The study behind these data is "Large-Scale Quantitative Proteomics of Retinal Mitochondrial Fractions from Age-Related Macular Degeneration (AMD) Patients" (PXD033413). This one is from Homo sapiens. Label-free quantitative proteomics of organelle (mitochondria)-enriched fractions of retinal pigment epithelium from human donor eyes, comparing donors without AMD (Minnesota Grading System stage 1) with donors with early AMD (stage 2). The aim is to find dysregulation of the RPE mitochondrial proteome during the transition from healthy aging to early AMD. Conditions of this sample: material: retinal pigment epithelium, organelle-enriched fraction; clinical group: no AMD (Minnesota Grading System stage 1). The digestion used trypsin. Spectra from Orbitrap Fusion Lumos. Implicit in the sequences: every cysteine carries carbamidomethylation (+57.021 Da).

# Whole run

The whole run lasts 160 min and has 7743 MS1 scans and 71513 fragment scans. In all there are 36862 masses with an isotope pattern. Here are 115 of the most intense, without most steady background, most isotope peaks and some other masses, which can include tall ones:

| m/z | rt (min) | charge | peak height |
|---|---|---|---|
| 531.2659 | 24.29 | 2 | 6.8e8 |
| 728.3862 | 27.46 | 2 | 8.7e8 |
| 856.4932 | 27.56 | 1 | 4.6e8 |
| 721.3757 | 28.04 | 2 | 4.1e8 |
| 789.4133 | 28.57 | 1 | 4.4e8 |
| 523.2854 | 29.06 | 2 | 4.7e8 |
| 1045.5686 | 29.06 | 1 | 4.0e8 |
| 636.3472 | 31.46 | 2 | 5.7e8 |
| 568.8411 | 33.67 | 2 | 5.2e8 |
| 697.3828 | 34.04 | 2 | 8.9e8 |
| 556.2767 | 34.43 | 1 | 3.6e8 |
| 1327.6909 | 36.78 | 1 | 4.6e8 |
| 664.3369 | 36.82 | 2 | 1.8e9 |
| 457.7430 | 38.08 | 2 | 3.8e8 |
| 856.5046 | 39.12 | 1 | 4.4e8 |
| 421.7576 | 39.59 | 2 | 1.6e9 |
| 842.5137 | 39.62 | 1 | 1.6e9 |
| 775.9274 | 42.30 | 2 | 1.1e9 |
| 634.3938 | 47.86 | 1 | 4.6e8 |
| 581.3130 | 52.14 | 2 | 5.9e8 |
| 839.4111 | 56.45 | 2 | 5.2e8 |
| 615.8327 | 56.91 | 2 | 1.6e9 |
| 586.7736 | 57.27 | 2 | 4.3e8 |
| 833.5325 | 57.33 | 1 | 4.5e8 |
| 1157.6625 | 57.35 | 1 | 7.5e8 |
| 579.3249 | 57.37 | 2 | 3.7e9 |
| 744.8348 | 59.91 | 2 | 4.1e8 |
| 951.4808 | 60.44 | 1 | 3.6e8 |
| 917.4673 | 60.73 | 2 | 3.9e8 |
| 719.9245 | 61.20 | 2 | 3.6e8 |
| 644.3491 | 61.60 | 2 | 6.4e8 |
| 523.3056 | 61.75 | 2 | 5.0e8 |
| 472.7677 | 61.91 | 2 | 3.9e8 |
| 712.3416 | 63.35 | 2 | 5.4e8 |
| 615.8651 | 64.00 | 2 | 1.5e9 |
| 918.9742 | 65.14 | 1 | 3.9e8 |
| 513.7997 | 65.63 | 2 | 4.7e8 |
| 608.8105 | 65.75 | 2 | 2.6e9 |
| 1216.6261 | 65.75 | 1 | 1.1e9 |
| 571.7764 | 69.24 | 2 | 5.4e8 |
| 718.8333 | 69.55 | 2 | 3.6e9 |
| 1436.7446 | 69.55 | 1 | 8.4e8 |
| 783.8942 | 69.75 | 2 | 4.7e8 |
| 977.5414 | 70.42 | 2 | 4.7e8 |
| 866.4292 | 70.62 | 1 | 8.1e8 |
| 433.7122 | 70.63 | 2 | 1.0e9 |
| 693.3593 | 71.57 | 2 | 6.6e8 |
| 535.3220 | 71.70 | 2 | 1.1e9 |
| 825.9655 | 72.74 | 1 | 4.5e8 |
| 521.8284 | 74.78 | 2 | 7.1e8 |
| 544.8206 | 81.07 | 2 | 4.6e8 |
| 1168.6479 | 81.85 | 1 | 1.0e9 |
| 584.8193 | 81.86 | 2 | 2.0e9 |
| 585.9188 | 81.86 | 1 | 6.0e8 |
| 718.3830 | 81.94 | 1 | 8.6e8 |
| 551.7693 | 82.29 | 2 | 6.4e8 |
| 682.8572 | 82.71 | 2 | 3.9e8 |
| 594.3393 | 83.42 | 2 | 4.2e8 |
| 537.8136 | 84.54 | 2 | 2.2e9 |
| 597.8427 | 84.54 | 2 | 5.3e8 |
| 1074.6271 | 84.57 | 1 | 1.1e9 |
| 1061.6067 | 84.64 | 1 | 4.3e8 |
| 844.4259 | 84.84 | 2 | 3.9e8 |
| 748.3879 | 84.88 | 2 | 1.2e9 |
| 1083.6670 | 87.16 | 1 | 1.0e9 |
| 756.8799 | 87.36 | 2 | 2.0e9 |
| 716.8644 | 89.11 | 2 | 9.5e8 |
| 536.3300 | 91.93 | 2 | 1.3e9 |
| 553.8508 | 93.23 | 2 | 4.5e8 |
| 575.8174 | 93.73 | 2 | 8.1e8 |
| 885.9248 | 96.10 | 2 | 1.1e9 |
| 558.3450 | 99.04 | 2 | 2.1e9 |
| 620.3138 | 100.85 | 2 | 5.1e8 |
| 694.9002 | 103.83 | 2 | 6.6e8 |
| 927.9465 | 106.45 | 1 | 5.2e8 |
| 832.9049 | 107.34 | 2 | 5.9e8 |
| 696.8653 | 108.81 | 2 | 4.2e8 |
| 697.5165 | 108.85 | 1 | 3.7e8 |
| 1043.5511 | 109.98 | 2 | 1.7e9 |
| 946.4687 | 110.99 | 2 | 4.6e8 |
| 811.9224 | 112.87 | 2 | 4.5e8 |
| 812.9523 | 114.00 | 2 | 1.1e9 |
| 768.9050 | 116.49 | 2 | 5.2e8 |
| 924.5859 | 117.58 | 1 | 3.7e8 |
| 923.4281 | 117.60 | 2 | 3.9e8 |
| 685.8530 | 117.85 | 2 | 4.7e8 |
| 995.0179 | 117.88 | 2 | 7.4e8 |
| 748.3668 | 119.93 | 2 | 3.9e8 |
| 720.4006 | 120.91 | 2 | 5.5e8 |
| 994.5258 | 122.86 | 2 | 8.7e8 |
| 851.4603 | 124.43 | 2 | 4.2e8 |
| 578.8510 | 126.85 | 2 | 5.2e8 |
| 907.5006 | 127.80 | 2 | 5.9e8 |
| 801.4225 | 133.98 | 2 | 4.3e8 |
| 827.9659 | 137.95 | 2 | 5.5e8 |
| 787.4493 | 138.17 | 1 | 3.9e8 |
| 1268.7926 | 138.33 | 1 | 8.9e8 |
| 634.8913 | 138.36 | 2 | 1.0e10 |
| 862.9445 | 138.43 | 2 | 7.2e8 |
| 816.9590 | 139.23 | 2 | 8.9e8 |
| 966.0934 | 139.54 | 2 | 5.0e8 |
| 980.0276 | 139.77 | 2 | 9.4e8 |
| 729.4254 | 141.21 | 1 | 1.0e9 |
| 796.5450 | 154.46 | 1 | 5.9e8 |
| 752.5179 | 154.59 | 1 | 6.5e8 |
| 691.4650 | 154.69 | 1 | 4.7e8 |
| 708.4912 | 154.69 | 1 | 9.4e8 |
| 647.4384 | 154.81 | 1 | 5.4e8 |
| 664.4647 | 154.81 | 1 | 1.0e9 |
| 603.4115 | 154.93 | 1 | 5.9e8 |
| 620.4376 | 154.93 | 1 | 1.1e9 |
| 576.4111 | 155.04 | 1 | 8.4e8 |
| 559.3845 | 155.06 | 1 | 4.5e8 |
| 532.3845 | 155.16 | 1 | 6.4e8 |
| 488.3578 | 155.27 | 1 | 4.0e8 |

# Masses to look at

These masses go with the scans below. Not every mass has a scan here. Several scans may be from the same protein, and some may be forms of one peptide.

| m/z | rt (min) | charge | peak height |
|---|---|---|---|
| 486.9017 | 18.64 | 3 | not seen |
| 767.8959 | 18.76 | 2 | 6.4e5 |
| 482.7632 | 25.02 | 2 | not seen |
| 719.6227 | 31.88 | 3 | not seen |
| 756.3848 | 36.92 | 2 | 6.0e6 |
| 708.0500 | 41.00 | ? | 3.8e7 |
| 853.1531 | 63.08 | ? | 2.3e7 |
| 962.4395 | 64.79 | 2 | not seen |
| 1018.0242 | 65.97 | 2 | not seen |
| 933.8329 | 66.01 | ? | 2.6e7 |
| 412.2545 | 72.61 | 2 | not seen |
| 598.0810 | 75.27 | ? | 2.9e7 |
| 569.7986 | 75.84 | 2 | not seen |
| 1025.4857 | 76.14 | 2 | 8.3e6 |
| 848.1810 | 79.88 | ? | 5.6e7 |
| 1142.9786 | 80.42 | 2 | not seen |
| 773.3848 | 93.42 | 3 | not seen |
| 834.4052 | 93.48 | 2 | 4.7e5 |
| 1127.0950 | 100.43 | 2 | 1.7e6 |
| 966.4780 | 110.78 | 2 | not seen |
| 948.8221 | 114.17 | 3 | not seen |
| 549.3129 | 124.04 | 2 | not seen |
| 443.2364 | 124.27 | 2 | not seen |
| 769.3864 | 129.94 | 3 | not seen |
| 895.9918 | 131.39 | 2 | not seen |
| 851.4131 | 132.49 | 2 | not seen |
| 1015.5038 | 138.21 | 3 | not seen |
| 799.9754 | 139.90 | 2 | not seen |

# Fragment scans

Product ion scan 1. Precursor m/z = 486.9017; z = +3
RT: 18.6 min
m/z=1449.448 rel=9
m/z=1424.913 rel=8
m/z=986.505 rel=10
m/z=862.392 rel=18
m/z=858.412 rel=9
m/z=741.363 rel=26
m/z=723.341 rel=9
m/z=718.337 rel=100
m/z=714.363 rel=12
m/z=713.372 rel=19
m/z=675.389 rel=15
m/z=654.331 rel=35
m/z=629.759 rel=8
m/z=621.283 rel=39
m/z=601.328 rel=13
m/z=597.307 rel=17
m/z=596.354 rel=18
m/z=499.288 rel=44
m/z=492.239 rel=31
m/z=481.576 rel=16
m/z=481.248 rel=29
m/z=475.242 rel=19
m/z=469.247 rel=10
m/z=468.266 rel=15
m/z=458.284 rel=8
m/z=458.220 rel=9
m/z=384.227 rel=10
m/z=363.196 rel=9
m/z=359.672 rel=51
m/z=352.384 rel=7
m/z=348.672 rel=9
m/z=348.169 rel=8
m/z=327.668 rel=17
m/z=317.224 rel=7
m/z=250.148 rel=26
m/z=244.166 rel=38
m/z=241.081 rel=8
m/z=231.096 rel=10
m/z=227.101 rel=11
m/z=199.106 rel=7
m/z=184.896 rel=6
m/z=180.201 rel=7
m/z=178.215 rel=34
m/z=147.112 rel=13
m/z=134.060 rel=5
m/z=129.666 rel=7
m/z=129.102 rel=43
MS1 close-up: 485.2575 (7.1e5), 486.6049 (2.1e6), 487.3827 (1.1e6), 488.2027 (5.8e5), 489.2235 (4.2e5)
Fragment ions:
| m/z | ion |
|---|---|
| 363.196 | y3 +TSR |
| 492.239 | y4 +E |
| 621.283 | y5 +E |
| 718.337 | y6 +P |
| 359.672 | y6++ |
| 862.392 | y8 +GS |
| 469.247 | b5 |
| 597.307 | b6 +Q |
| 654.331 | b7 +G |
| 327.668 | b7++ |
| 741.363 | b8 +S |
| 723.341 | b8-H2O |
| 713.372 | a8 |
| 199.106 | int. PE-CO |
| 227.101 | int. PE |
| 231.096 | int. ET |
Peptide matches:
1. RPGGTQGSPEETSR (almost certain)
From: Transmembrane protein 143 (TMEM143, Q96AN5)

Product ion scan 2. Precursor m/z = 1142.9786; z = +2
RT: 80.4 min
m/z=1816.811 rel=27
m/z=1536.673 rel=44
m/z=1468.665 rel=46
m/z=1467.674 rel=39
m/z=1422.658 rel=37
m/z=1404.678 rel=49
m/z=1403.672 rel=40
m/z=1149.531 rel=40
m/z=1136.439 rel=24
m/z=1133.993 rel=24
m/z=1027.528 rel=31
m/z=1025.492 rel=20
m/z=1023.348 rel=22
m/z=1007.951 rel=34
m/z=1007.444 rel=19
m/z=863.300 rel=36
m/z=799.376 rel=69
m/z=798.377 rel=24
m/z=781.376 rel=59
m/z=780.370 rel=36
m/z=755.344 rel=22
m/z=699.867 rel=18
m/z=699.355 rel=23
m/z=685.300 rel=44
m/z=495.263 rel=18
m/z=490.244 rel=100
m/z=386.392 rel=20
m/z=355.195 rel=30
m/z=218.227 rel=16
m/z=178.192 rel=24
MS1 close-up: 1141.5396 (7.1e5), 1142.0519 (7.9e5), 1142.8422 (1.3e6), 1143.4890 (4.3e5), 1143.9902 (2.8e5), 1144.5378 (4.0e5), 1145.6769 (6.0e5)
Fragment ions:
| m/z | ion |
|---|---|
| 490.244 | y4 |
| 1149.531 | y10 |
| 1422.658 | y12 +CL |
| 1536.673 | y13 +N |
| 1007.444 | y17++ |
| 863.300 | b7 |
| 1023.348 | b8 +C |
| 1136.439 | b9 +L |
| 1133.993 | prec-H2O++ |
| 1007.951 | y17++ isotope |
Peptide matches:
1. CQ(-nh3)PNEHNCLGTELCVPMSR (less likely)
From: Prolow-density lipoprotein receptor-related protein 1 (LRP1, Q07954), if the peptide is right

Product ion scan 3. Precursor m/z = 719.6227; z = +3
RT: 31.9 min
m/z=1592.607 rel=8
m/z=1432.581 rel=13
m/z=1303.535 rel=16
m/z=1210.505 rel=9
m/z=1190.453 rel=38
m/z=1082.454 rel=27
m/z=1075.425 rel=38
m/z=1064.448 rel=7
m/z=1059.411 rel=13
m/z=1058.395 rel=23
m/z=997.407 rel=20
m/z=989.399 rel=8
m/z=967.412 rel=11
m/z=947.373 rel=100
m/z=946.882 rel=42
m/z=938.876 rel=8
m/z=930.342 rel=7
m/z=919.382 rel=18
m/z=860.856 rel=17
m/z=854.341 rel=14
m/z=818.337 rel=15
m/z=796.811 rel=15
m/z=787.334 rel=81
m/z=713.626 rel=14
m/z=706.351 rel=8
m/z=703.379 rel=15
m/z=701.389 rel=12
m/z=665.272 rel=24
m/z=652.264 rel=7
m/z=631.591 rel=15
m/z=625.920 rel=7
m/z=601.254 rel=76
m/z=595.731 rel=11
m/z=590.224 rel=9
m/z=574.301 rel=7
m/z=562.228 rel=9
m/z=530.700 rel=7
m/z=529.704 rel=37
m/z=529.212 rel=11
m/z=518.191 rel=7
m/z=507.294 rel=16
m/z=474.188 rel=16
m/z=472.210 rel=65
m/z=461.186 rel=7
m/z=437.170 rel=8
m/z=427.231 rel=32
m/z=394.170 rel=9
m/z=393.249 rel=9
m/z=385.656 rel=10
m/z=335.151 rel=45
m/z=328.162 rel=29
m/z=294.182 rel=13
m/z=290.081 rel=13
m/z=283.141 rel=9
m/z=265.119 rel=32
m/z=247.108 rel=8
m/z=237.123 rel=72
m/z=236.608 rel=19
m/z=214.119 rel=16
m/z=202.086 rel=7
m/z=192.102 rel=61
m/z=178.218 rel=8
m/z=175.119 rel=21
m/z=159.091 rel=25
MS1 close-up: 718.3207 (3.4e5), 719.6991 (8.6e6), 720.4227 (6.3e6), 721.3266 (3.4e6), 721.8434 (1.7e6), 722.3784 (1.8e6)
Fragment ions:
| m/z | ion |
|---|---|
| 175.119 | y1 +R |
| 335.151 | y2 +C |
| 472.210 | y3 +H |
| 236.608 | y3++ |
| 601.254 | y4 +E |
| 787.334 | y5 +W |
| 394.170 | y5++ |
| 947.373 | y6 +C |
| 474.188 | y6++ |
| 1075.425 | y7 +Q |
| 1190.453 | y8 +D |
| 595.731 | y8++ |
| 1303.535 | y9 +L |
| 652.264 | y9++ |
| 1432.581 | y10 +E |
| 1592.607 | y11 +C |
| 796.811 | y11++ |
| 860.856 | y12++ +K |
| 946.882 | y14++ +GD |
| 631.591 | y14+++ |
| 997.407 | y15++ +T |
| 665.272 | y15+++ |
| 265.119 | b2 +YT |
| 437.170 | b4 +GD |
| 283.141 | b5++ +K |
| 854.341 | b7 +CE |
| 967.412 | b8 +L |
| 1082.454 | b9 +D |
| 1210.505 | b10 +Q |
| 385.656 | y5-NH3++ |
| 930.342 | y6-NH3 |
| 1058.395 | y7-NH3 |
| 529.212 | y7-H2O++ |
| 529.704 | y7-NH3++ |
| 247.108 | b2-H2O |
| 1064.448 | b9-H2O |
| 237.123 | a2 |
| 713.626 | prec-H2O+++ |
| 290.081 | int. CE |
| 461.186 | int. GDKC |
| 518.191 | int. CELD |
| 159.091 | immonium W |
Peptide matches:
1. YTGDKCELDQCWEHCR (almost certain)
From: Prolow-density lipoprotein receptor-related protein 1 (LRP1, Q07954)

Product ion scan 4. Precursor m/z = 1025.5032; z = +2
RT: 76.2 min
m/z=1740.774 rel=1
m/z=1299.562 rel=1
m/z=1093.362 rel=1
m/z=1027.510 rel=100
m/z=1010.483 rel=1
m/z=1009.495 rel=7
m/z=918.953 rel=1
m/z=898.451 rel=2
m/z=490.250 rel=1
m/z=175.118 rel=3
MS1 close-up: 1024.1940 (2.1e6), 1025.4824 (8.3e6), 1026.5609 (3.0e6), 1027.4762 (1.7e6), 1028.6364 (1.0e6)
Fragment ions:
| m/z | ion |
|---|---|
| 175.118 | y1 +R |
| 1027.510 | b8 |
| 1009.495 | b8-H2O |
| 1010.483 | b8-NH3 |
Peptide matches:
1. FKRFSHHSLPSSWDYR (about even)
From: Isoform 3 of Dynein regulatory complex protein 10 (IQCD, Q96DY2-3), if the peptide is right

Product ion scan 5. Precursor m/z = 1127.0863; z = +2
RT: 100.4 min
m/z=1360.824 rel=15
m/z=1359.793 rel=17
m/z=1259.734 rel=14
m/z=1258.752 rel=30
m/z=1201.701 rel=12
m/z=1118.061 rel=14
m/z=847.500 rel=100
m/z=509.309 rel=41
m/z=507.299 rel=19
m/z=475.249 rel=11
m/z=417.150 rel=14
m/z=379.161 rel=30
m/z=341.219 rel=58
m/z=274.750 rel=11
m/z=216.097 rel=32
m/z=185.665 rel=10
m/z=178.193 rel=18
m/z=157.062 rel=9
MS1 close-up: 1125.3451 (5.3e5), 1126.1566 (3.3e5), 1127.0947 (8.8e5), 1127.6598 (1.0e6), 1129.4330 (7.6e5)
Fragment ions:
| m/z | ion |
|---|---|
| 341.219 | y3 +PPK |
| 509.309 | y5 +PA |
| 847.500 | y8 +PQL |
| 1258.752 | y12 |
| 1359.793 | y13 +T |
| 216.097 | b2 +SQ |
| 379.161 | b3 +Y |
Peptide matches:
1. SQYVCQQTGLQIPQLPAPPK (highly likely)
From: MICOS complex subunit MIC13 (MICOS13, Q5XKP0)

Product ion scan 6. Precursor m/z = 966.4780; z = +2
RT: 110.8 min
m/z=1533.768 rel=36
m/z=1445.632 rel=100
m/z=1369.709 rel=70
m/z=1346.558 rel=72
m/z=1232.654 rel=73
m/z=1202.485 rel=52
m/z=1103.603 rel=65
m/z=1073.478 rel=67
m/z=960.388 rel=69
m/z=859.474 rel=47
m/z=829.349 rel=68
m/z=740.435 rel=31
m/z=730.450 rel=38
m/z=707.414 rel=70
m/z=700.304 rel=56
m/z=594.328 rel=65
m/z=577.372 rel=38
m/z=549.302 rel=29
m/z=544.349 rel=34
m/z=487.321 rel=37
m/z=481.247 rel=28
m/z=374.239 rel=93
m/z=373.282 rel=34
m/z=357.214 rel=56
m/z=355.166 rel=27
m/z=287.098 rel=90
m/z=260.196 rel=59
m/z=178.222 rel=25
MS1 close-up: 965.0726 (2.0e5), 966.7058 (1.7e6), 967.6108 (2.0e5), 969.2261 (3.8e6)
Fragment ions:
| m/z | ion |
|---|---|
| 260.196 | y2 +LK |
| 374.239 | y3 +N |
| 487.321 | y4 +I |
| 730.450 | y7 +SGV |
| 859.474 | y8 +E |
| 1103.603 | y10 +MI |
| 1232.654 | y11 +E |
| 1369.709 | y12 +H |
| 287.098 | b3 +GND |
| 700.304 | b6 +LYH |
| 829.349 | b7 +E |
| 960.388 | b8 +M |
| 1073.478 | b9 +I |
| 1346.558 | b12 +ESG |
| 1445.632 | b13 +V |
| 357.214 | y3-NH3 |
Peptide matches:
1. GNDLYHEMIESGVINLK (almost certain)
From: ATP synthase F(1) complex subunit beta, mitochondrial (ATP5F1B, P06576)

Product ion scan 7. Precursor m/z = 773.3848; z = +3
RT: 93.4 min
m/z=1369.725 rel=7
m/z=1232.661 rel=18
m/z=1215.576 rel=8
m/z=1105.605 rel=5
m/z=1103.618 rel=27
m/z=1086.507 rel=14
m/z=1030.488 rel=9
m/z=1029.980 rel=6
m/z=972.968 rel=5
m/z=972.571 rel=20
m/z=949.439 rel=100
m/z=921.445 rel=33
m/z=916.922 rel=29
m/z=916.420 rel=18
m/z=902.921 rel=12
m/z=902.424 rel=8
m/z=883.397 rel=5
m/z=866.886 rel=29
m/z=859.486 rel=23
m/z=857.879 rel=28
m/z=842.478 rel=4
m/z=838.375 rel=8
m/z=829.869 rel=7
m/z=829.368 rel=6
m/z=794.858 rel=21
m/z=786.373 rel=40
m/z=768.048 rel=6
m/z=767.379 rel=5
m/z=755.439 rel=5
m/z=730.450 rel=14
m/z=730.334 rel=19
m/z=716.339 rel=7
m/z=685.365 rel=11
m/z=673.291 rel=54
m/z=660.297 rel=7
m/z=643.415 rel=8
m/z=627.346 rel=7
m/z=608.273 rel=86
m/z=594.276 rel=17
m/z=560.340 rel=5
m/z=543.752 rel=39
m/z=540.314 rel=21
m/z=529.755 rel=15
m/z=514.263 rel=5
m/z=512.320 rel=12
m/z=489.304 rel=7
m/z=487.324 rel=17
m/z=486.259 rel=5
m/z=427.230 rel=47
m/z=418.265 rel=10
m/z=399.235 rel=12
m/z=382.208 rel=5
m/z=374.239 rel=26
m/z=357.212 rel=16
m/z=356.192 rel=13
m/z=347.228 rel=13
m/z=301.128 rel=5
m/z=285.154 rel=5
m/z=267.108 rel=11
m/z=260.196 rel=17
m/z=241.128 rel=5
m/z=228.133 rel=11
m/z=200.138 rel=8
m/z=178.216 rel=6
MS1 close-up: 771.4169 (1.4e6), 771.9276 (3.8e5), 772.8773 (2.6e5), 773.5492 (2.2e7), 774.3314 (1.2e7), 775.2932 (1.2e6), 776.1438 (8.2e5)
Relative to scan 6, the neutral mass is about 386.19 Da heavier. The peaks in common include scan 6's y2, y3, y4, y7, y8, y10, y11 and y12. Moved by the same mass: scan 6's b3 to 673.291 (b6 here), b6 to 1086.507 (b9 here).
Fragment ions:
| m/z | ion |
|---|---|
| 260.196 | y2 +LK |
| 374.239 | y3 +N |
| 487.324 | y4 +I |
| 643.415 | y6 +GV |
| 730.450 | y7 +S |
| 859.486 | y8 +E |
| 972.571 | y9 +I |
| 1103.618 | y10 +M |
| 1232.661 | y11 +E |
| 1369.725 | y12 +H |
| 685.365 | y12++ |
| 673.291 | b6 |
| 786.373 | b7 +L |
| 949.439 | b8 +Y |
| 1086.507 | b9 +H |
| 543.752 | b9++ |
| 608.273 | b10++ +E |
| 730.334 | b12++ +MI |
| 794.858 | b13++ +E |
| 838.375 | b14++ +S |
| 866.886 | b15++ +G |
| 916.420 | b16++ +V |
| 972.968 | b17++ +I |
| 1029.980 | b18++ +N |
| 357.212 | y3-NH3 |
| 842.478 | y8-NH3 |
| 241.128 | b2-NH3 |
| 829.368 | b14-H2O++ |
| 829.869 | b14-NH3++ |
| 857.879 | b15-H2O++ |
| 921.445 | a8 |
| 767.379 | prec-H2O+++ |
| 200.138 | int. IN-CO |
| 228.133 | int. IN |
| 267.108 | int. HE |
| 301.128 | int. YH |
| 916.922 | b16++ isotope |
| 1030.488 | b18++ isotope |
Peptide matches:
1. TREGNDLYHEMIESGVINLK (almost certain)
From: ATP synthase F(1) complex subunit beta, mitochondrial (ATP5F1B, P06576)

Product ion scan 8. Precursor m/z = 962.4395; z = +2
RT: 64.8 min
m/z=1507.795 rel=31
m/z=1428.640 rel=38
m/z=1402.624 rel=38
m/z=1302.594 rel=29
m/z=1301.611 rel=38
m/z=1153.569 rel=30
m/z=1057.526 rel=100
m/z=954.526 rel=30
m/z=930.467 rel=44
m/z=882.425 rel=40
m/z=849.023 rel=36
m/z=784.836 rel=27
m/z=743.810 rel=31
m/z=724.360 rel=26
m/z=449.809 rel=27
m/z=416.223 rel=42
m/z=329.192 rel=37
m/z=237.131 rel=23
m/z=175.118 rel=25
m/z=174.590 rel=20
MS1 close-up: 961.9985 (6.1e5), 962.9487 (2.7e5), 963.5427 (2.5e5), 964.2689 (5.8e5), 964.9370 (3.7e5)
Fragment ions:
| m/z | ion |
|---|---|
| 175.118 | y1 +R |
| 329.192 | y3 +PG |
| 416.223 | y4 +S |
| 1057.526 | y10 |
| 1301.611 | y12 +ED |
| 1402.624 | y13 +T |
Peptide matches:
1. LTFCTEDPENTSISPGR (highly likely)
From: Endothelial lipase (LIPG, Q9Y5X9)

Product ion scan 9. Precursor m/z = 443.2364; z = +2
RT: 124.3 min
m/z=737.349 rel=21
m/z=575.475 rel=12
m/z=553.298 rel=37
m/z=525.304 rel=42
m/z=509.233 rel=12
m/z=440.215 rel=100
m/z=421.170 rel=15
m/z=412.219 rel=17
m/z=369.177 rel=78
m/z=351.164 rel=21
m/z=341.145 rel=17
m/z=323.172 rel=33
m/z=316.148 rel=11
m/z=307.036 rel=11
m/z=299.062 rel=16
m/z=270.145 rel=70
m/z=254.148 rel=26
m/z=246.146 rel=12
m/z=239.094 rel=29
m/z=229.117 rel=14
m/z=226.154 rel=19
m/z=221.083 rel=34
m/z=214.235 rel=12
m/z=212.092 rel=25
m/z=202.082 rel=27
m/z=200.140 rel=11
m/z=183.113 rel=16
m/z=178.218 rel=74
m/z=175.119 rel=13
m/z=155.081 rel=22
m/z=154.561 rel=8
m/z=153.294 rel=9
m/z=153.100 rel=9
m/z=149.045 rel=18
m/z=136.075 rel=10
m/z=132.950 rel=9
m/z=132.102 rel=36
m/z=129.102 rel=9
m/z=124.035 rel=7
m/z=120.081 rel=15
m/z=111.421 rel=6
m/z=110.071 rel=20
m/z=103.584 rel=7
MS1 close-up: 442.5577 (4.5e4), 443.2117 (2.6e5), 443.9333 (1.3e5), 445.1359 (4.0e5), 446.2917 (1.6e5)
Fragment ions:
| m/z | ion |
|---|---|
| 132.102 | y1 +I |
| 246.146 | y2 +N |
| 155.081 | b2 +PG |
| 254.148 | b3 +V |
| 369.177 | b4 +D |
| 440.215 | b5 +A |
| 553.298 | b6 +L |
| 229.117 | y2-NH3 |
| 316.148 | y3-NH3 |
| 351.164 | b4-H2O |
| 737.349 | b8-NH3 |
| 226.154 | a3 |
| 412.219 | a5 |
| 525.304 | a6 |
Peptide matches:
1. PGVDALSNI (almost certain)
From: Phosphoglycerate kinase 1 (PGK1, P00558)

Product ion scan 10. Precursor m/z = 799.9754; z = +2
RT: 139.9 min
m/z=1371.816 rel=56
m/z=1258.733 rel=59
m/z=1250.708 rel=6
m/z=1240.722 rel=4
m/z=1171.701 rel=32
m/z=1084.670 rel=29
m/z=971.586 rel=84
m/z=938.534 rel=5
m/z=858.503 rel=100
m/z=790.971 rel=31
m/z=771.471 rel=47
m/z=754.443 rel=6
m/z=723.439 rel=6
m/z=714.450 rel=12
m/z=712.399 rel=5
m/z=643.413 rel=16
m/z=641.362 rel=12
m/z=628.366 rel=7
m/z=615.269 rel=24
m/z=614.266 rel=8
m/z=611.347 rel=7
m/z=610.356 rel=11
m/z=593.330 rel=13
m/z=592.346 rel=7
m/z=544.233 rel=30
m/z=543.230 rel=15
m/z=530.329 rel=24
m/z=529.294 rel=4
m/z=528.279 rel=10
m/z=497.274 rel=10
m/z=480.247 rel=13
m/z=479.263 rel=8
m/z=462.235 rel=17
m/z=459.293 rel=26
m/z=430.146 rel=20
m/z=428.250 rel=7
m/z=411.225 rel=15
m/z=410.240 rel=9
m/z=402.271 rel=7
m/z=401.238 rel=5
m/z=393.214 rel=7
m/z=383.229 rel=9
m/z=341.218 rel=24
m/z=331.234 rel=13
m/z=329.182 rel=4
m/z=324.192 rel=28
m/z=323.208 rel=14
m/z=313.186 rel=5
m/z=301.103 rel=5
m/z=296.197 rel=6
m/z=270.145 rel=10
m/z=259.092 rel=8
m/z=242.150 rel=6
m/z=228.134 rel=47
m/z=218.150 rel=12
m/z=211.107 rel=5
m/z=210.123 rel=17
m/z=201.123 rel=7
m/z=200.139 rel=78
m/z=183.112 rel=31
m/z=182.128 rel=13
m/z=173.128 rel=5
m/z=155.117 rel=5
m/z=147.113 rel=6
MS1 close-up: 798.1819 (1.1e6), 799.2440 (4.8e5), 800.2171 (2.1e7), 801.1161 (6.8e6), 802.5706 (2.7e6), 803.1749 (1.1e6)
Fragment ions:
| m/z | ion |
|---|---|
| 147.113 | y1 +K |
| 218.150 | y2 +A |
| 331.234 | y3 +L |
| 402.271 | y4 +A |
| 459.293 | y5 +G |
| 530.329 | y6 +A |
| 643.413 | y7 +L |
| 714.450 | y8 +A |
| 771.471 | y9 +G |
| 858.503 | y10 +S |
| 971.586 | y11 +L |
| 1084.670 | y12 +L |
| 1171.701 | y13 +S |
| 1258.733 | y14 +S |
| 1371.816 | y15 +L |
| 228.134 | b2 +QV |
| 341.218 | b3 +L |
| 428.250 | b4 +S |
| 628.366 | b6 +SL |
| 201.123 | y2-NH3 |
| 754.443 | y9-NH3 |
| 1240.722 | y14-H2O |
| 210.123 | b2-H2O |
| 211.107 | b2-NH3 |
| 323.208 | b3-H2O |
| 324.192 | b3-NH3 |
| 410.240 | b4-H2O |
| 411.225 | b4-NH3 |
| 497.274 | b5-H2O |
| 610.356 | b6-H2O |
| 723.439 | b7-H2O |
| 938.534 | b10-H2O |
| 1250.708 | b14-H2O |
| 200.139 | a2 |
| 790.971 | prec-H2O++ |
| 242.150 | int. GAL |
| 313.186 | int. GALA |
| 329.182 | int. LSGA |
| 401.238 | int. LSSL |
Peptide matches:
1. QVLSSLLSGALAGALAK (almost certain)
From: Mitochondrial coenzyme A transporter SLC25A42 (SLC25A42, Q86VD7)

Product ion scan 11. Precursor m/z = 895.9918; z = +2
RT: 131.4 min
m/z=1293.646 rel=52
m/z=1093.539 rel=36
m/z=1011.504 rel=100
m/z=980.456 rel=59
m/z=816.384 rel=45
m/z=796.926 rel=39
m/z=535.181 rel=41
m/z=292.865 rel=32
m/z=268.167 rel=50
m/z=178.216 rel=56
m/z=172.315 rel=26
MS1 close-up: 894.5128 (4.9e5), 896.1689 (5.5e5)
Fragment ions:
| m/z | ion |
|---|---|
| 980.456 | y8 |
| 1093.539 | y9 +L |
| 1293.646 | y11 +TV |
| 796.926 | y14++ +SVL |
| 268.167 | b3-H2O |
Peptide matches:
1. VVSVLTVLHQDWLN(-nh3)GK (less likely)
2. VVSVLTVLHQ(-nh3)DWLNGK (less likely)
From: Immunoglobulin gamma-1 heavy chain (P0DOX5) (or a close relative), if the peptide is right

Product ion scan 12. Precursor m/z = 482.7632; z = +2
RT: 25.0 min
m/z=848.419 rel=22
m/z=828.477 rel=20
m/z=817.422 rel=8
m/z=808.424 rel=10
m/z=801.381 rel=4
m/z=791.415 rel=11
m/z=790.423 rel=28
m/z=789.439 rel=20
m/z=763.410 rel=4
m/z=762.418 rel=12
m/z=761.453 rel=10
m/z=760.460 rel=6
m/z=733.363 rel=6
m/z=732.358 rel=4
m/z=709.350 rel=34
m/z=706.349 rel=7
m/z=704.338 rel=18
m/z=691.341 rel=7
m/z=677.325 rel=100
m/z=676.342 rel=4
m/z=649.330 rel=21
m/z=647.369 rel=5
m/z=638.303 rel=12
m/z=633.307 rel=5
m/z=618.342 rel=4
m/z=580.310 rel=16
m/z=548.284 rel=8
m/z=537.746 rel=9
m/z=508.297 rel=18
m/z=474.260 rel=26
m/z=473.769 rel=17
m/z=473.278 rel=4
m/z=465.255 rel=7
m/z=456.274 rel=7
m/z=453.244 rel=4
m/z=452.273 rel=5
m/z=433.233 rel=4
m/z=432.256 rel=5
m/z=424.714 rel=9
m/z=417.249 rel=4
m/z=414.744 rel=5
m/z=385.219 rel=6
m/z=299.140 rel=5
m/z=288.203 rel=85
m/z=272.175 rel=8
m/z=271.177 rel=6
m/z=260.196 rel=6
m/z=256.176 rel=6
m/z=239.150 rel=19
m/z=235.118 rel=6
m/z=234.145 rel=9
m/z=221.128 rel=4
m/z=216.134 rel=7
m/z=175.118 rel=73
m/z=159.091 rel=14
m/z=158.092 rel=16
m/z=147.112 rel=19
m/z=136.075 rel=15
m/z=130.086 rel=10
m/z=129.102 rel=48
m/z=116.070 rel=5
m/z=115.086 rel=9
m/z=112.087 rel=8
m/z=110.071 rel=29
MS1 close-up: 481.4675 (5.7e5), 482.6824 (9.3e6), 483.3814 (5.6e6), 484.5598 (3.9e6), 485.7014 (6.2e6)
Fragment ions:
| m/z | ion |
|---|---|
| 175.118 | y1 +R |
| 288.203 | y2 +L |
| 417.249 | y3 +E |
| 580.310 | y4 +Y |
| 709.350 | y5 +E |
| 433.233 | y6++ +R |
| 256.176 | b2 +VR |
| 385.219 | b3 +E |
| 548.284 | b4 +Y |
| 677.325 | b5 +E |
| 158.092 | y1-NH3 |
| 271.177 | y2-NH3 |
| 691.341 | y5-H2O |
| 848.419 | y6-NH3 |
| 424.714 | y6-NH3++ |
| 239.150 | b2-NH3 |
| 649.330 | a5 |
| 112.087 | immonium R-NH3 |
| 136.075 | immonium Y |
Peptide matches:
1. VREYELR (almost certain)
From: Large ribosomal subunit protein uL5 (RPL11, P62913)

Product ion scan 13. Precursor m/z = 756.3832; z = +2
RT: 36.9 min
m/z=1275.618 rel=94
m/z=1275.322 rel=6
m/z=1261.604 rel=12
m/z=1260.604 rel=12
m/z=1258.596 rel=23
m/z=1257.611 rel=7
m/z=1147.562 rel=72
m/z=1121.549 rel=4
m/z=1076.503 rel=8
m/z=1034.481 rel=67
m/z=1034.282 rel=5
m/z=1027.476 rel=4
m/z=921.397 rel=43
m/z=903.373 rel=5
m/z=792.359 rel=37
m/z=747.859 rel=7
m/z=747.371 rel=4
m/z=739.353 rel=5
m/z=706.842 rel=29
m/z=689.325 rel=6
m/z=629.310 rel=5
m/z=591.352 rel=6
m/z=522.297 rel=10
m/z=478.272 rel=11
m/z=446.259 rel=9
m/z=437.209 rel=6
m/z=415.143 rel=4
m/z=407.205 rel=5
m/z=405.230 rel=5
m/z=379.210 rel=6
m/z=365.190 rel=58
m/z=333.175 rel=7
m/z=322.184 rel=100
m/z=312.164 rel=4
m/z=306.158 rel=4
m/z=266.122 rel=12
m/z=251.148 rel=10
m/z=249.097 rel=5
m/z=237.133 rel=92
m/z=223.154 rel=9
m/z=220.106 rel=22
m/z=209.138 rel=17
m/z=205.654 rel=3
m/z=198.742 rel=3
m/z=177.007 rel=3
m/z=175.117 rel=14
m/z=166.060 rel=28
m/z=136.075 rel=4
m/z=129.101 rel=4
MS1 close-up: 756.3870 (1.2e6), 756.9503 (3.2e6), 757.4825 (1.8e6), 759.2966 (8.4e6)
Fragment ions:
| m/z | ion |
|---|---|
| 175.117 | y1 +R |
| 306.158 | y2 +M |
| 405.230 | y3 +V |
| 792.359 | y7 |
| 921.397 | y8 +E |
| 1034.481 | y9 +L |
| 1147.562 | y10 +I |
| 1275.618 | y11 +Q |
| 706.842 | y12++ +H |
| 237.133 | b2 +VH |
| 365.190 | b3 +Q |
| 478.272 | b4 +I |
| 591.352 | b5 +L |
| 1257.611 | y11-H2O |
| 1258.596 | y11-NH3 |
| 629.310 | y11-H2O++ |
| 209.138 | a2 |
| 747.371 | prec-H2O++ |
| 747.859 | prec-NH3++ |
| 266.122 | int. HQ |
Peptide matches:
1. VHQILEGSNEVMR (almost certain)
From: Isobutyryl-CoA dehydrogenase, mitochondrial (ACAD8, Q9UKU7)

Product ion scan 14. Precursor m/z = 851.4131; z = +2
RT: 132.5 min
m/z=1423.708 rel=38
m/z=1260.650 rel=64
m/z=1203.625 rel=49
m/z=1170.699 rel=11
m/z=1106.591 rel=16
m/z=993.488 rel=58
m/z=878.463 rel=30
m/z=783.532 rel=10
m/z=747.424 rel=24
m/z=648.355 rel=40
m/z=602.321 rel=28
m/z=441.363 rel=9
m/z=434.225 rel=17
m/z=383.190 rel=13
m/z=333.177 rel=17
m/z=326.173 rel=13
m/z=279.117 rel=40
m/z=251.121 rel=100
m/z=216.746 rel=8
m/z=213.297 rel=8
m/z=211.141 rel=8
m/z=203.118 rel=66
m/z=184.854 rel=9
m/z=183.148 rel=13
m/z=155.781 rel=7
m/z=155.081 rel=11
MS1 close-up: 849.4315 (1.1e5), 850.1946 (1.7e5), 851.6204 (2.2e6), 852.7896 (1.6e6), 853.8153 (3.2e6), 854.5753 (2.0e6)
Fragment ions:
| m/z | ion |
|---|---|
| 333.177 | y3 +GEK |
| 434.225 | y4 +T |
| 648.355 | y6 +TL |
| 747.424 | y7 +V |
| 878.463 | y8 +M |
| 993.488 | y9 +D |
| 1203.625 | y11 +PL |
| 602.321 | y11++ |
| 1260.650 | y12 +G |
| 1423.708 | y13 +Y |
| 279.117 | b2 +FM |
| 251.121 | a2 |
| 155.081 | int. GP |
| 326.173 | int. PLD |
| 383.190 | int. GPLD |
Peptide matches:
1. FMYGPLDMVTLTGEK (almost certain)
From: Membrane-associated phosphatidylinositol transfer protein 2 (PITPNM2, Q9BZ72)

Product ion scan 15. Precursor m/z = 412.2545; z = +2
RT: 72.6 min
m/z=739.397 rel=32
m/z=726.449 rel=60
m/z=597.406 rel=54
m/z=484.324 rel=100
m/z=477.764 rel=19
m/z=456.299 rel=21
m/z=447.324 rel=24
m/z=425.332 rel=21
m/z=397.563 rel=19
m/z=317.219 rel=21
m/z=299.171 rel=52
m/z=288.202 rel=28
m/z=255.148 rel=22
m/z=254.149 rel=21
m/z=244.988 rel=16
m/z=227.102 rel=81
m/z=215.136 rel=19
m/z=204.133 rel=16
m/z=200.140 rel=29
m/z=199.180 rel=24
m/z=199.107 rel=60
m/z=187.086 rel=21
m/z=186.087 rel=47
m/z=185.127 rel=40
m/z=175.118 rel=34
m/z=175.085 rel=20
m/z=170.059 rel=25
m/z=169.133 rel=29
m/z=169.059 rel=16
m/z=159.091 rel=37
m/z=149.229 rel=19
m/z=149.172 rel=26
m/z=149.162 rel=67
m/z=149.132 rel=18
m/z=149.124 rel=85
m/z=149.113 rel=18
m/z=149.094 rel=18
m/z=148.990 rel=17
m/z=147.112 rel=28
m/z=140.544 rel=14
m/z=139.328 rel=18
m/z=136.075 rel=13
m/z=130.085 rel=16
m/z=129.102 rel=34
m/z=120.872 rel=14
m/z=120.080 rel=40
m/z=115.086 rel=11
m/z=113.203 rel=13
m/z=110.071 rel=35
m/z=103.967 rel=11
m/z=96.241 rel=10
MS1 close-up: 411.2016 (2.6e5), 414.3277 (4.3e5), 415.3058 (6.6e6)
Fragment ions:
| m/z | ion |
|---|---|
| 175.118 | y1 +R |
| 288.202 | y2 +I |
| 484.324 | y4 +PV |
| 597.406 | y5 +L |
| 726.449 | y6 +E |
| 227.102 | b2 +PE |
| 199.107 | a2 |
Peptide matches:
1. PELPVIR (almost certain)
From: Lipid droplet-associated hydrolase (LDAH, Q9H6V9)

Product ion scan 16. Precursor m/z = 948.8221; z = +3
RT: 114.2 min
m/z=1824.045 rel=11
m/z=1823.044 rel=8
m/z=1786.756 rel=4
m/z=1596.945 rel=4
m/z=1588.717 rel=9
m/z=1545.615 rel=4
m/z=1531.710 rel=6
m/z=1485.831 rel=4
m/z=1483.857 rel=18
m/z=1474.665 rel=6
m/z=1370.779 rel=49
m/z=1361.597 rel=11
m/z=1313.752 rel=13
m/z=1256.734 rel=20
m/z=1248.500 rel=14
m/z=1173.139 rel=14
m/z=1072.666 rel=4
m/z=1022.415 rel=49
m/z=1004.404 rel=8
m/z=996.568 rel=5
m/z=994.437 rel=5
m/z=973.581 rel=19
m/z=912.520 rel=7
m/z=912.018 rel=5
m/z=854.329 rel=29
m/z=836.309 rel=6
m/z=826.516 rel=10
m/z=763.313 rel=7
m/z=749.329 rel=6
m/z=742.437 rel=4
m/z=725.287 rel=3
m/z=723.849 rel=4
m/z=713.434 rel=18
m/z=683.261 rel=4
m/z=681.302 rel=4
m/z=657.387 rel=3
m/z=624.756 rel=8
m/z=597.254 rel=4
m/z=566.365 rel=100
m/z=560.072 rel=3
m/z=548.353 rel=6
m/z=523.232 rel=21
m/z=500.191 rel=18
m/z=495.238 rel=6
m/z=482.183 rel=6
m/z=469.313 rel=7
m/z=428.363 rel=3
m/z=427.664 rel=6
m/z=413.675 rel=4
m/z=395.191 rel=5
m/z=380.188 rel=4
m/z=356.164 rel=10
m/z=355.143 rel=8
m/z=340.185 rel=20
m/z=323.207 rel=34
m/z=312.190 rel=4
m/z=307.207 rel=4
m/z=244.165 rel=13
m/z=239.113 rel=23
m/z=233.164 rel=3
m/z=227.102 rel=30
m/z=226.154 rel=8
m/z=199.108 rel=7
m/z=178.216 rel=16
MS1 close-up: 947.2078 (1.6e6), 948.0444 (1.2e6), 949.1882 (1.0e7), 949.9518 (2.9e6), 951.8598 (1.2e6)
Fragment ions:
| m/z | ion |
|---|---|
| 244.165 | y2 +PK |
| 469.313 | y4 +PK |
| 566.365 | y5 +P |
| 713.434 | y6 +F |
| 826.516 | y7 +L |
| 973.581 | y8 +F |
| 1072.666 | y9 +V |
| 1256.734 | y11 +PS |
| 1313.752 | y12 +G |
| 657.387 | y12++ |
| 1370.779 | y13 +G |
| 1483.857 | y14 +L |
| 742.437 | y14++ |
| 1596.945 | y15 +L |
| 1823.044 | y17 +PE |
| 912.018 | y17++ |
| 1173.139 | y22++ |
| 239.113 | b2 +TH |
| 500.191 | b4 +TC |
| 854.329 | b7 +PPC |
| 427.664 | b7++ |
| 1022.415 | b9 +PA |
| 1248.500 | b11 +PE |
| 624.756 | b11++ |
| 1361.597 | b12 +L |
| 681.302 | b12++ |
| 1474.665 | b13 +L |
| 1531.710 | b14 +G |
| 1588.717 | b15 +G |
| 226.154 | y2-H2O |
| 482.183 | b4-H2O |
| 836.309 | b7-H2O |
| 1004.404 | b9-H2O |
| 199.108 | int. PE-CO |
| 227.102 | int. PE |
| 323.207 | int. PPK |
| 340.185 | int. PEL |
| 355.143 | int. CPP |
| 395.191 | int. PAPE |
| 523.232 | int. PPCPA |
| 912.520 | y17++ isotope |
| 1824.045 | y17 isotope |
Peptide matches:
1. THTCPPCPAPELLGGPSVFLFPPKPK (almost certain)
From: Immunoglobulin gamma-1 heavy chain (P0DOX5) (or a close relative)

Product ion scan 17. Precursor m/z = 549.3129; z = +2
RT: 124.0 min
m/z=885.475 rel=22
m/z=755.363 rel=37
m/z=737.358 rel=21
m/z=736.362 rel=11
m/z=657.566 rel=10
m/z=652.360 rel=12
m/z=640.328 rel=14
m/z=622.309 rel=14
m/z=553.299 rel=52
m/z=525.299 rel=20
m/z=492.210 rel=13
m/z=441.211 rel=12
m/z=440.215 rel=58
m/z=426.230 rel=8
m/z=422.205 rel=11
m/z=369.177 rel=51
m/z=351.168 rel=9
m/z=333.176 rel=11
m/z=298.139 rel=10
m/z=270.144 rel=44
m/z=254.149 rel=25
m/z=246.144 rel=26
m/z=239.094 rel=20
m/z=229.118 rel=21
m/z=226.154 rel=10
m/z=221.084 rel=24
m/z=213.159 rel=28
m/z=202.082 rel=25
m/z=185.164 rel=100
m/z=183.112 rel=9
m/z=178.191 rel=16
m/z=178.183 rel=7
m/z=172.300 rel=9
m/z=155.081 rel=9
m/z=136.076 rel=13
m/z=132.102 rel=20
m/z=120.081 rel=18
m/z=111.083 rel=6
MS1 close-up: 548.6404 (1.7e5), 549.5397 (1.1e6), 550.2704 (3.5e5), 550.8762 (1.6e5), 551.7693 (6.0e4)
Relative to scan 9, the neutral mass is about 212.15 Da heavier. Recurring here: scan 9's y1 and y2. Shifted by that mass: scan 9's b5 to 652.360 (b7 here).
Fragment ions:
| m/z | ion |
|---|---|
| 132.102 | y1 +I |
| 246.144 | y2 +N |
| 333.176 | y3 +S |
| 885.475 | y9 |
| 213.159 | b2 +VL |
| 652.360 | b7 |
| 229.118 | y2-NH3 |
| 185.164 | a2 |
| 254.149 | int. PGV |
| 369.177 | int. PGVD |
| 440.215 | int. PGVDA |
| 553.299 | int. PGVDAL |
Peptide matches:
1. VLPGVDALSNI (almost certain)
From: Phosphoglycerate kinase 1 (PGK1, P00558)

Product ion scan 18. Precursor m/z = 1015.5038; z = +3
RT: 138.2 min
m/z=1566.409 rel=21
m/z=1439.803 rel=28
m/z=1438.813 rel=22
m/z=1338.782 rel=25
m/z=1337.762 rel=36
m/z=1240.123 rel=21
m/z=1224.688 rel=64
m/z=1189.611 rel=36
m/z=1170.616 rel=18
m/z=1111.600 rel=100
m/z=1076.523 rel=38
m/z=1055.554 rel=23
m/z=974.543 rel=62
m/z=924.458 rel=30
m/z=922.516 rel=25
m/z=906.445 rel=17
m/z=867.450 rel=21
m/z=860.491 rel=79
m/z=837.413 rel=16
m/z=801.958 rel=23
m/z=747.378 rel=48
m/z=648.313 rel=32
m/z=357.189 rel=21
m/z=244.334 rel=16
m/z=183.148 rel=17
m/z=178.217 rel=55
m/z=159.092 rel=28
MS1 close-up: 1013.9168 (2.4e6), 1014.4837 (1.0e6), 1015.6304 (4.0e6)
Fragment ions:
| m/z | ion |
|---|---|
| 648.313 | y6 |
| 747.378 | y7 +V |
| 1076.523 | y10 +DTL |
| 1189.611 | y11 +L |
| 1240.123 | y22++ |
| 924.458 | b8 |
| 906.445 | b8-H2O |
| 837.413 | b15-NH3++ |
| 159.092 | immonium W |
Peptide matches:
1. VDVHIMTQPPSGEWLYLDTLVTNNSGR isolated at M+2 (about even)
From: Membrane-associated phosphatidylinositol transfer protein 2 (PITPNM2, Q9BZ72), if the peptide is right

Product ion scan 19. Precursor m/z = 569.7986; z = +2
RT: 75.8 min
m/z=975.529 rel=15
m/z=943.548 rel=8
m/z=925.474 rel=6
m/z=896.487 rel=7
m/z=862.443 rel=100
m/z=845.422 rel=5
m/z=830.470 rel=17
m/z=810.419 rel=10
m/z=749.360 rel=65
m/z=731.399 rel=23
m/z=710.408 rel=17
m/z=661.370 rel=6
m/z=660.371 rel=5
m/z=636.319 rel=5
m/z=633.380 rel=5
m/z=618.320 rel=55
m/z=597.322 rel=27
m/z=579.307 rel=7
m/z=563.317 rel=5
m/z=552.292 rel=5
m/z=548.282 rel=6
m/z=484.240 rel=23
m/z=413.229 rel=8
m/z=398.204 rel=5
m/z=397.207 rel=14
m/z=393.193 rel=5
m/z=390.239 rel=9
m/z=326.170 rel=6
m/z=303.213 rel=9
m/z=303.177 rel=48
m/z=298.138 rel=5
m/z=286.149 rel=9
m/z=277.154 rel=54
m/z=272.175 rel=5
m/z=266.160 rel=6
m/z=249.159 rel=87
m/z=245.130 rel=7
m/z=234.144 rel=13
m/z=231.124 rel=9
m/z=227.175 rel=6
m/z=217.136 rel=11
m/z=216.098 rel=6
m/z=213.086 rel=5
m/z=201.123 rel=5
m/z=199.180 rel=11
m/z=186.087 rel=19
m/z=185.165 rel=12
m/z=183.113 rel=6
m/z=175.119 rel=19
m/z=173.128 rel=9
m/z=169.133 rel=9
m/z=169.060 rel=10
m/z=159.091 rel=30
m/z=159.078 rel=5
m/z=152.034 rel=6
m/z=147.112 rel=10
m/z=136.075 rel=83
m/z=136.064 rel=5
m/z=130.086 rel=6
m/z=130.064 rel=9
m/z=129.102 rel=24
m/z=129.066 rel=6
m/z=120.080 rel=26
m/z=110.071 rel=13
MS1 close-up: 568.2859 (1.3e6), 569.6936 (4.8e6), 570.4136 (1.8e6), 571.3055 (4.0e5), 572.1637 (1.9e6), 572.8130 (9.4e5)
Fragment ions:
| m/z | ion |
|---|---|
| 175.119 | y1 +R |
| 303.177 | y2 +Q |
| 618.320 | y5 +SID |
| 749.360 | y6 +M |
| 862.443 | y7 +L |
| 975.529 | y8 +L |
| 277.154 | b2 +YL |
| 390.239 | b3 +L |
| 286.149 | y2-NH3 |
| 845.422 | y7-NH3 |
| 249.159 | a2 |
| 173.128 | int. SI-CO |
| 183.113 | int. SI-H2O |
| 199.180 | int. LL-CO |
| 201.123 | int. SI |
| 217.136 | int. LM-CO |
| 227.175 | int. LL |
| 245.130 | int. LM |
| 136.075 | immonium Y |
Peptide matches:
1. YLLMSIDQR (almost certain)
From: Small ribosomal subunit protein uS15m (MRPS15, P82914)

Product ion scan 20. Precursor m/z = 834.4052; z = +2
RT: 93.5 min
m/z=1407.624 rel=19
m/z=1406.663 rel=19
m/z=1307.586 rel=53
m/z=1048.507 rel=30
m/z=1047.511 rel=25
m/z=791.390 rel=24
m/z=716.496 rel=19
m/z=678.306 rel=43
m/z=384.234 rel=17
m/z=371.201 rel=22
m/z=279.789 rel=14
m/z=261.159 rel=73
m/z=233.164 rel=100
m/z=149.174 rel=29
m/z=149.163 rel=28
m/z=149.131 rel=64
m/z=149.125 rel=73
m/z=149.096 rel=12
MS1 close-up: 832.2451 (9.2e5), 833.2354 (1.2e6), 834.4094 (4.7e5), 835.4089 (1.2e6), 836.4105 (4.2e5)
Fragment ions:
| m/z | ion |
|---|---|
| 371.201 | y3 +HSK |
| 678.306 | y5 +CF |
| 791.390 | y6 +I |
| 1307.586 | y10 |
| 1406.663 | y11 +V |
| 261.159 | b2 +LF |
| 233.164 | a2 |
Peptide matches:
1. LFVSENWICFHSK isolated at M+1 (highly likely)
From: GRAM domain-containing protein 2B (GRAMD2B, Q96HH9)

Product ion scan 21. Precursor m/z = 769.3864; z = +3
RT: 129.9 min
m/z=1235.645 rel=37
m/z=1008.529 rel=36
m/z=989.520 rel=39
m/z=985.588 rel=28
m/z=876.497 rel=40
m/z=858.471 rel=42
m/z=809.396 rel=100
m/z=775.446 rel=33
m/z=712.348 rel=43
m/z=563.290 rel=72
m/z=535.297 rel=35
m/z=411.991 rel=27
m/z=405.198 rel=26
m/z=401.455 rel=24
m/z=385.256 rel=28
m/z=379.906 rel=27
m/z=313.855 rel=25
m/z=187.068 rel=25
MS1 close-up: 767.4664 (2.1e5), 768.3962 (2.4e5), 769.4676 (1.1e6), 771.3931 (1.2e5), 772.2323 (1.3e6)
Fragment ions: nothing assigned
Peptide matches: unidentified

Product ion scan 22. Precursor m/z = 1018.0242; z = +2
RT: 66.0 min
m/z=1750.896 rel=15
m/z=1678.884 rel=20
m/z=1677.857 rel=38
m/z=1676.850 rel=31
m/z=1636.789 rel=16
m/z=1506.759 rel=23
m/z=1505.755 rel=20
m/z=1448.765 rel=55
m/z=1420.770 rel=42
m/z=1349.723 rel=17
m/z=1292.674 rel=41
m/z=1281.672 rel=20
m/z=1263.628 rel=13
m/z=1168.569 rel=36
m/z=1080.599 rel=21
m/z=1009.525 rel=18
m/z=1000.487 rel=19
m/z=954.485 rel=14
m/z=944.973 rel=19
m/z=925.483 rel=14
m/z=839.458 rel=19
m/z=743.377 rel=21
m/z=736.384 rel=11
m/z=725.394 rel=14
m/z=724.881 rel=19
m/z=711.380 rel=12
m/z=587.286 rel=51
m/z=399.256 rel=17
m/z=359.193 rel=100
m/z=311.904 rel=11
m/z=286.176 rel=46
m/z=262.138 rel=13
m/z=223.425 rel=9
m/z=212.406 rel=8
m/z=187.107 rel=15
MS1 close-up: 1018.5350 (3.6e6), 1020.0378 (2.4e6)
Fragment ions:
| m/z | ion |
|---|---|
| 262.138 | y2 +DK |
| 359.193 | y3 +P |
| 587.286 | y5 +PM |
| 743.377 | y7 +GV |
| 1168.569 | y11 |
| 1281.672 | y12 +L |
| 1505.755 | y14 +SH |
| 1636.789 | y15 +M |
| 187.107 | b2 +SV |
| 286.176 | b3 +V |
| 399.256 | b4 +L |
| 1080.599 | b10 |
| 1292.674 | b12 +PD |
| 1349.723 | b13 +G |
| 1448.765 | b14 +V |
| 724.881 | b14++ |
| 1676.850 | b16 +PM |
| 944.973 | b18++ +PD |
| 1263.628 | y12-H2O |
| 736.384 | b7-H2O |
| 1420.770 | a14 |
| 1009.525 | prec-NH3++ |
| 1506.759 | y14 isotope |
| 1677.857 | b16 isotope |
Peptide matches:
1. SVVLMSHLGRPDGVPMPDK (almost certain)
From: Phosphoglycerate kinase 1 (PGK1, P00558)

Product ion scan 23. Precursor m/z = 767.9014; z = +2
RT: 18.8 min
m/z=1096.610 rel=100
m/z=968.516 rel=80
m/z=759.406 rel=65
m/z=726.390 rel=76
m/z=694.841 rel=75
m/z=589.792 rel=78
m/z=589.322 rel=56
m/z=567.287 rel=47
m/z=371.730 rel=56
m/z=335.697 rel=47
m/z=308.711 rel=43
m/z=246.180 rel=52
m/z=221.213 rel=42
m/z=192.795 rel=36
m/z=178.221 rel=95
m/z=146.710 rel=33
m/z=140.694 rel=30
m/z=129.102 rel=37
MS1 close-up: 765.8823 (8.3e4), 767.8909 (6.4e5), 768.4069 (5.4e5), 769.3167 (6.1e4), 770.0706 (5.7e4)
Fragment ions:
| m/z | ion |
|---|---|
| 246.180 | y2 +VK |
| 589.322 | y5 +SQQ |
| 726.390 | y6 +H |
| 968.516 | y8 +EI |
| 1096.610 | y9 +K |
| 567.287 | b5 |
| 694.841 | b12++ |
| 129.102 | y1-H2O |
Peptide matches:
1. TEAHKEIHSQQVK (almost certain)
From: Syntaxin-18 (STX18, Q9P2W9)

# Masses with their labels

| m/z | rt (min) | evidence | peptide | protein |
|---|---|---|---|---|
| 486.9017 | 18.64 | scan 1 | RPGGTQGSPEETSR | TMEM143 |
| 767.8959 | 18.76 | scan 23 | TEAHKEIHSQQVK | STX18 |
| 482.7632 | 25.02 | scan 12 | VREYELR | RPL11 |
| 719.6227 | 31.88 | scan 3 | YTGDKCELDQCWEHCR | LRP1 |
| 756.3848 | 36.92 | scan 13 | VHQILEGSNEVMR | ACAD8 |
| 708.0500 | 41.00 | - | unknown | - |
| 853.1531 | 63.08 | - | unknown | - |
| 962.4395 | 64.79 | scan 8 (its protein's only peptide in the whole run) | LTFCTEDPENTSISPGR | LIPG (rests on one peptide) |
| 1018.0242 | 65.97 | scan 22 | SVVLMSHLGRPDGVPMPDK | PGK1 |
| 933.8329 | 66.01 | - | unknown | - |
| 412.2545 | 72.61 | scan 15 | PELPVIR | LDAH |
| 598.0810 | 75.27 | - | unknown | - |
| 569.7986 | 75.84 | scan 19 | YLLMSIDQR | MRPS15 |
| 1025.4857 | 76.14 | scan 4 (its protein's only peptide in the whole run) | FKRFSHHSLPSSWDYR (uncertain) | IQCD, if the peptide is right (rests on one peptide) |
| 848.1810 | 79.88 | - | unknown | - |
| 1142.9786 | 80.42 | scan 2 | CQ(-nh3)PNEHNCLGTELCVPMSR (only a guess) | LRP1, if the peptide is right |
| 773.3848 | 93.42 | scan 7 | TREGNDLYHEMIESGVINLK | ATP5F1B |
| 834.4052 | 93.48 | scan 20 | LFVSENWICFHSK isolated at M+1 | GRAMD2B |
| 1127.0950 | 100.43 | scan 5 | SQYVCQQTGLQIPQLPAPPK | MICOS13 |
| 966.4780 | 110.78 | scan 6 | GNDLYHEMIESGVINLK | ATP5F1B |
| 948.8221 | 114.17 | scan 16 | THTCPPCPAPELLGGPSVFLFPPKPK | Immunoglobulin gamma-1 heavy chain (P0DOX5) (or a close relative) |
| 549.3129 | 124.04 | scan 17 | VLPGVDALSNI | PGK1 |
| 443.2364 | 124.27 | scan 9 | PGVDALSNI | PGK1 |
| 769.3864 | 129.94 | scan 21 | unknown | - |
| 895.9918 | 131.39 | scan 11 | VVSVLTVLHQDWLN(-nh3)GK (only a guess) | Immunoglobulin gamma-1 heavy chain (P0DOX5) (or a close relative), if the peptide is right |
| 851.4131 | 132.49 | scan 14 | FMYGPLDMVTLTGEK | PITPNM2 |
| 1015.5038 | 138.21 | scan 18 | VDVHIMTQPPSGEWLYLDTLVTNNSGR isolated at M+2 (uncertain) | PITPNM2, if the peptide is right |
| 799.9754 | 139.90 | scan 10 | QVLSSLLSGALAGALAK | SLC25A42 |

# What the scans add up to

- Scans 6 and 7: 2 peptides of ATP synthase F(1) complex subunit beta, mitochondrial (ATP5F1B, P06576). These scans cover residues 240-259 of its 529 residues.
- Scans 9, 17 and 22: 3 peptides of Phosphoglycerate kinase 1 (PGK1, P00558). These scans cover residues 57-75 and 407-417 of its 417 residues.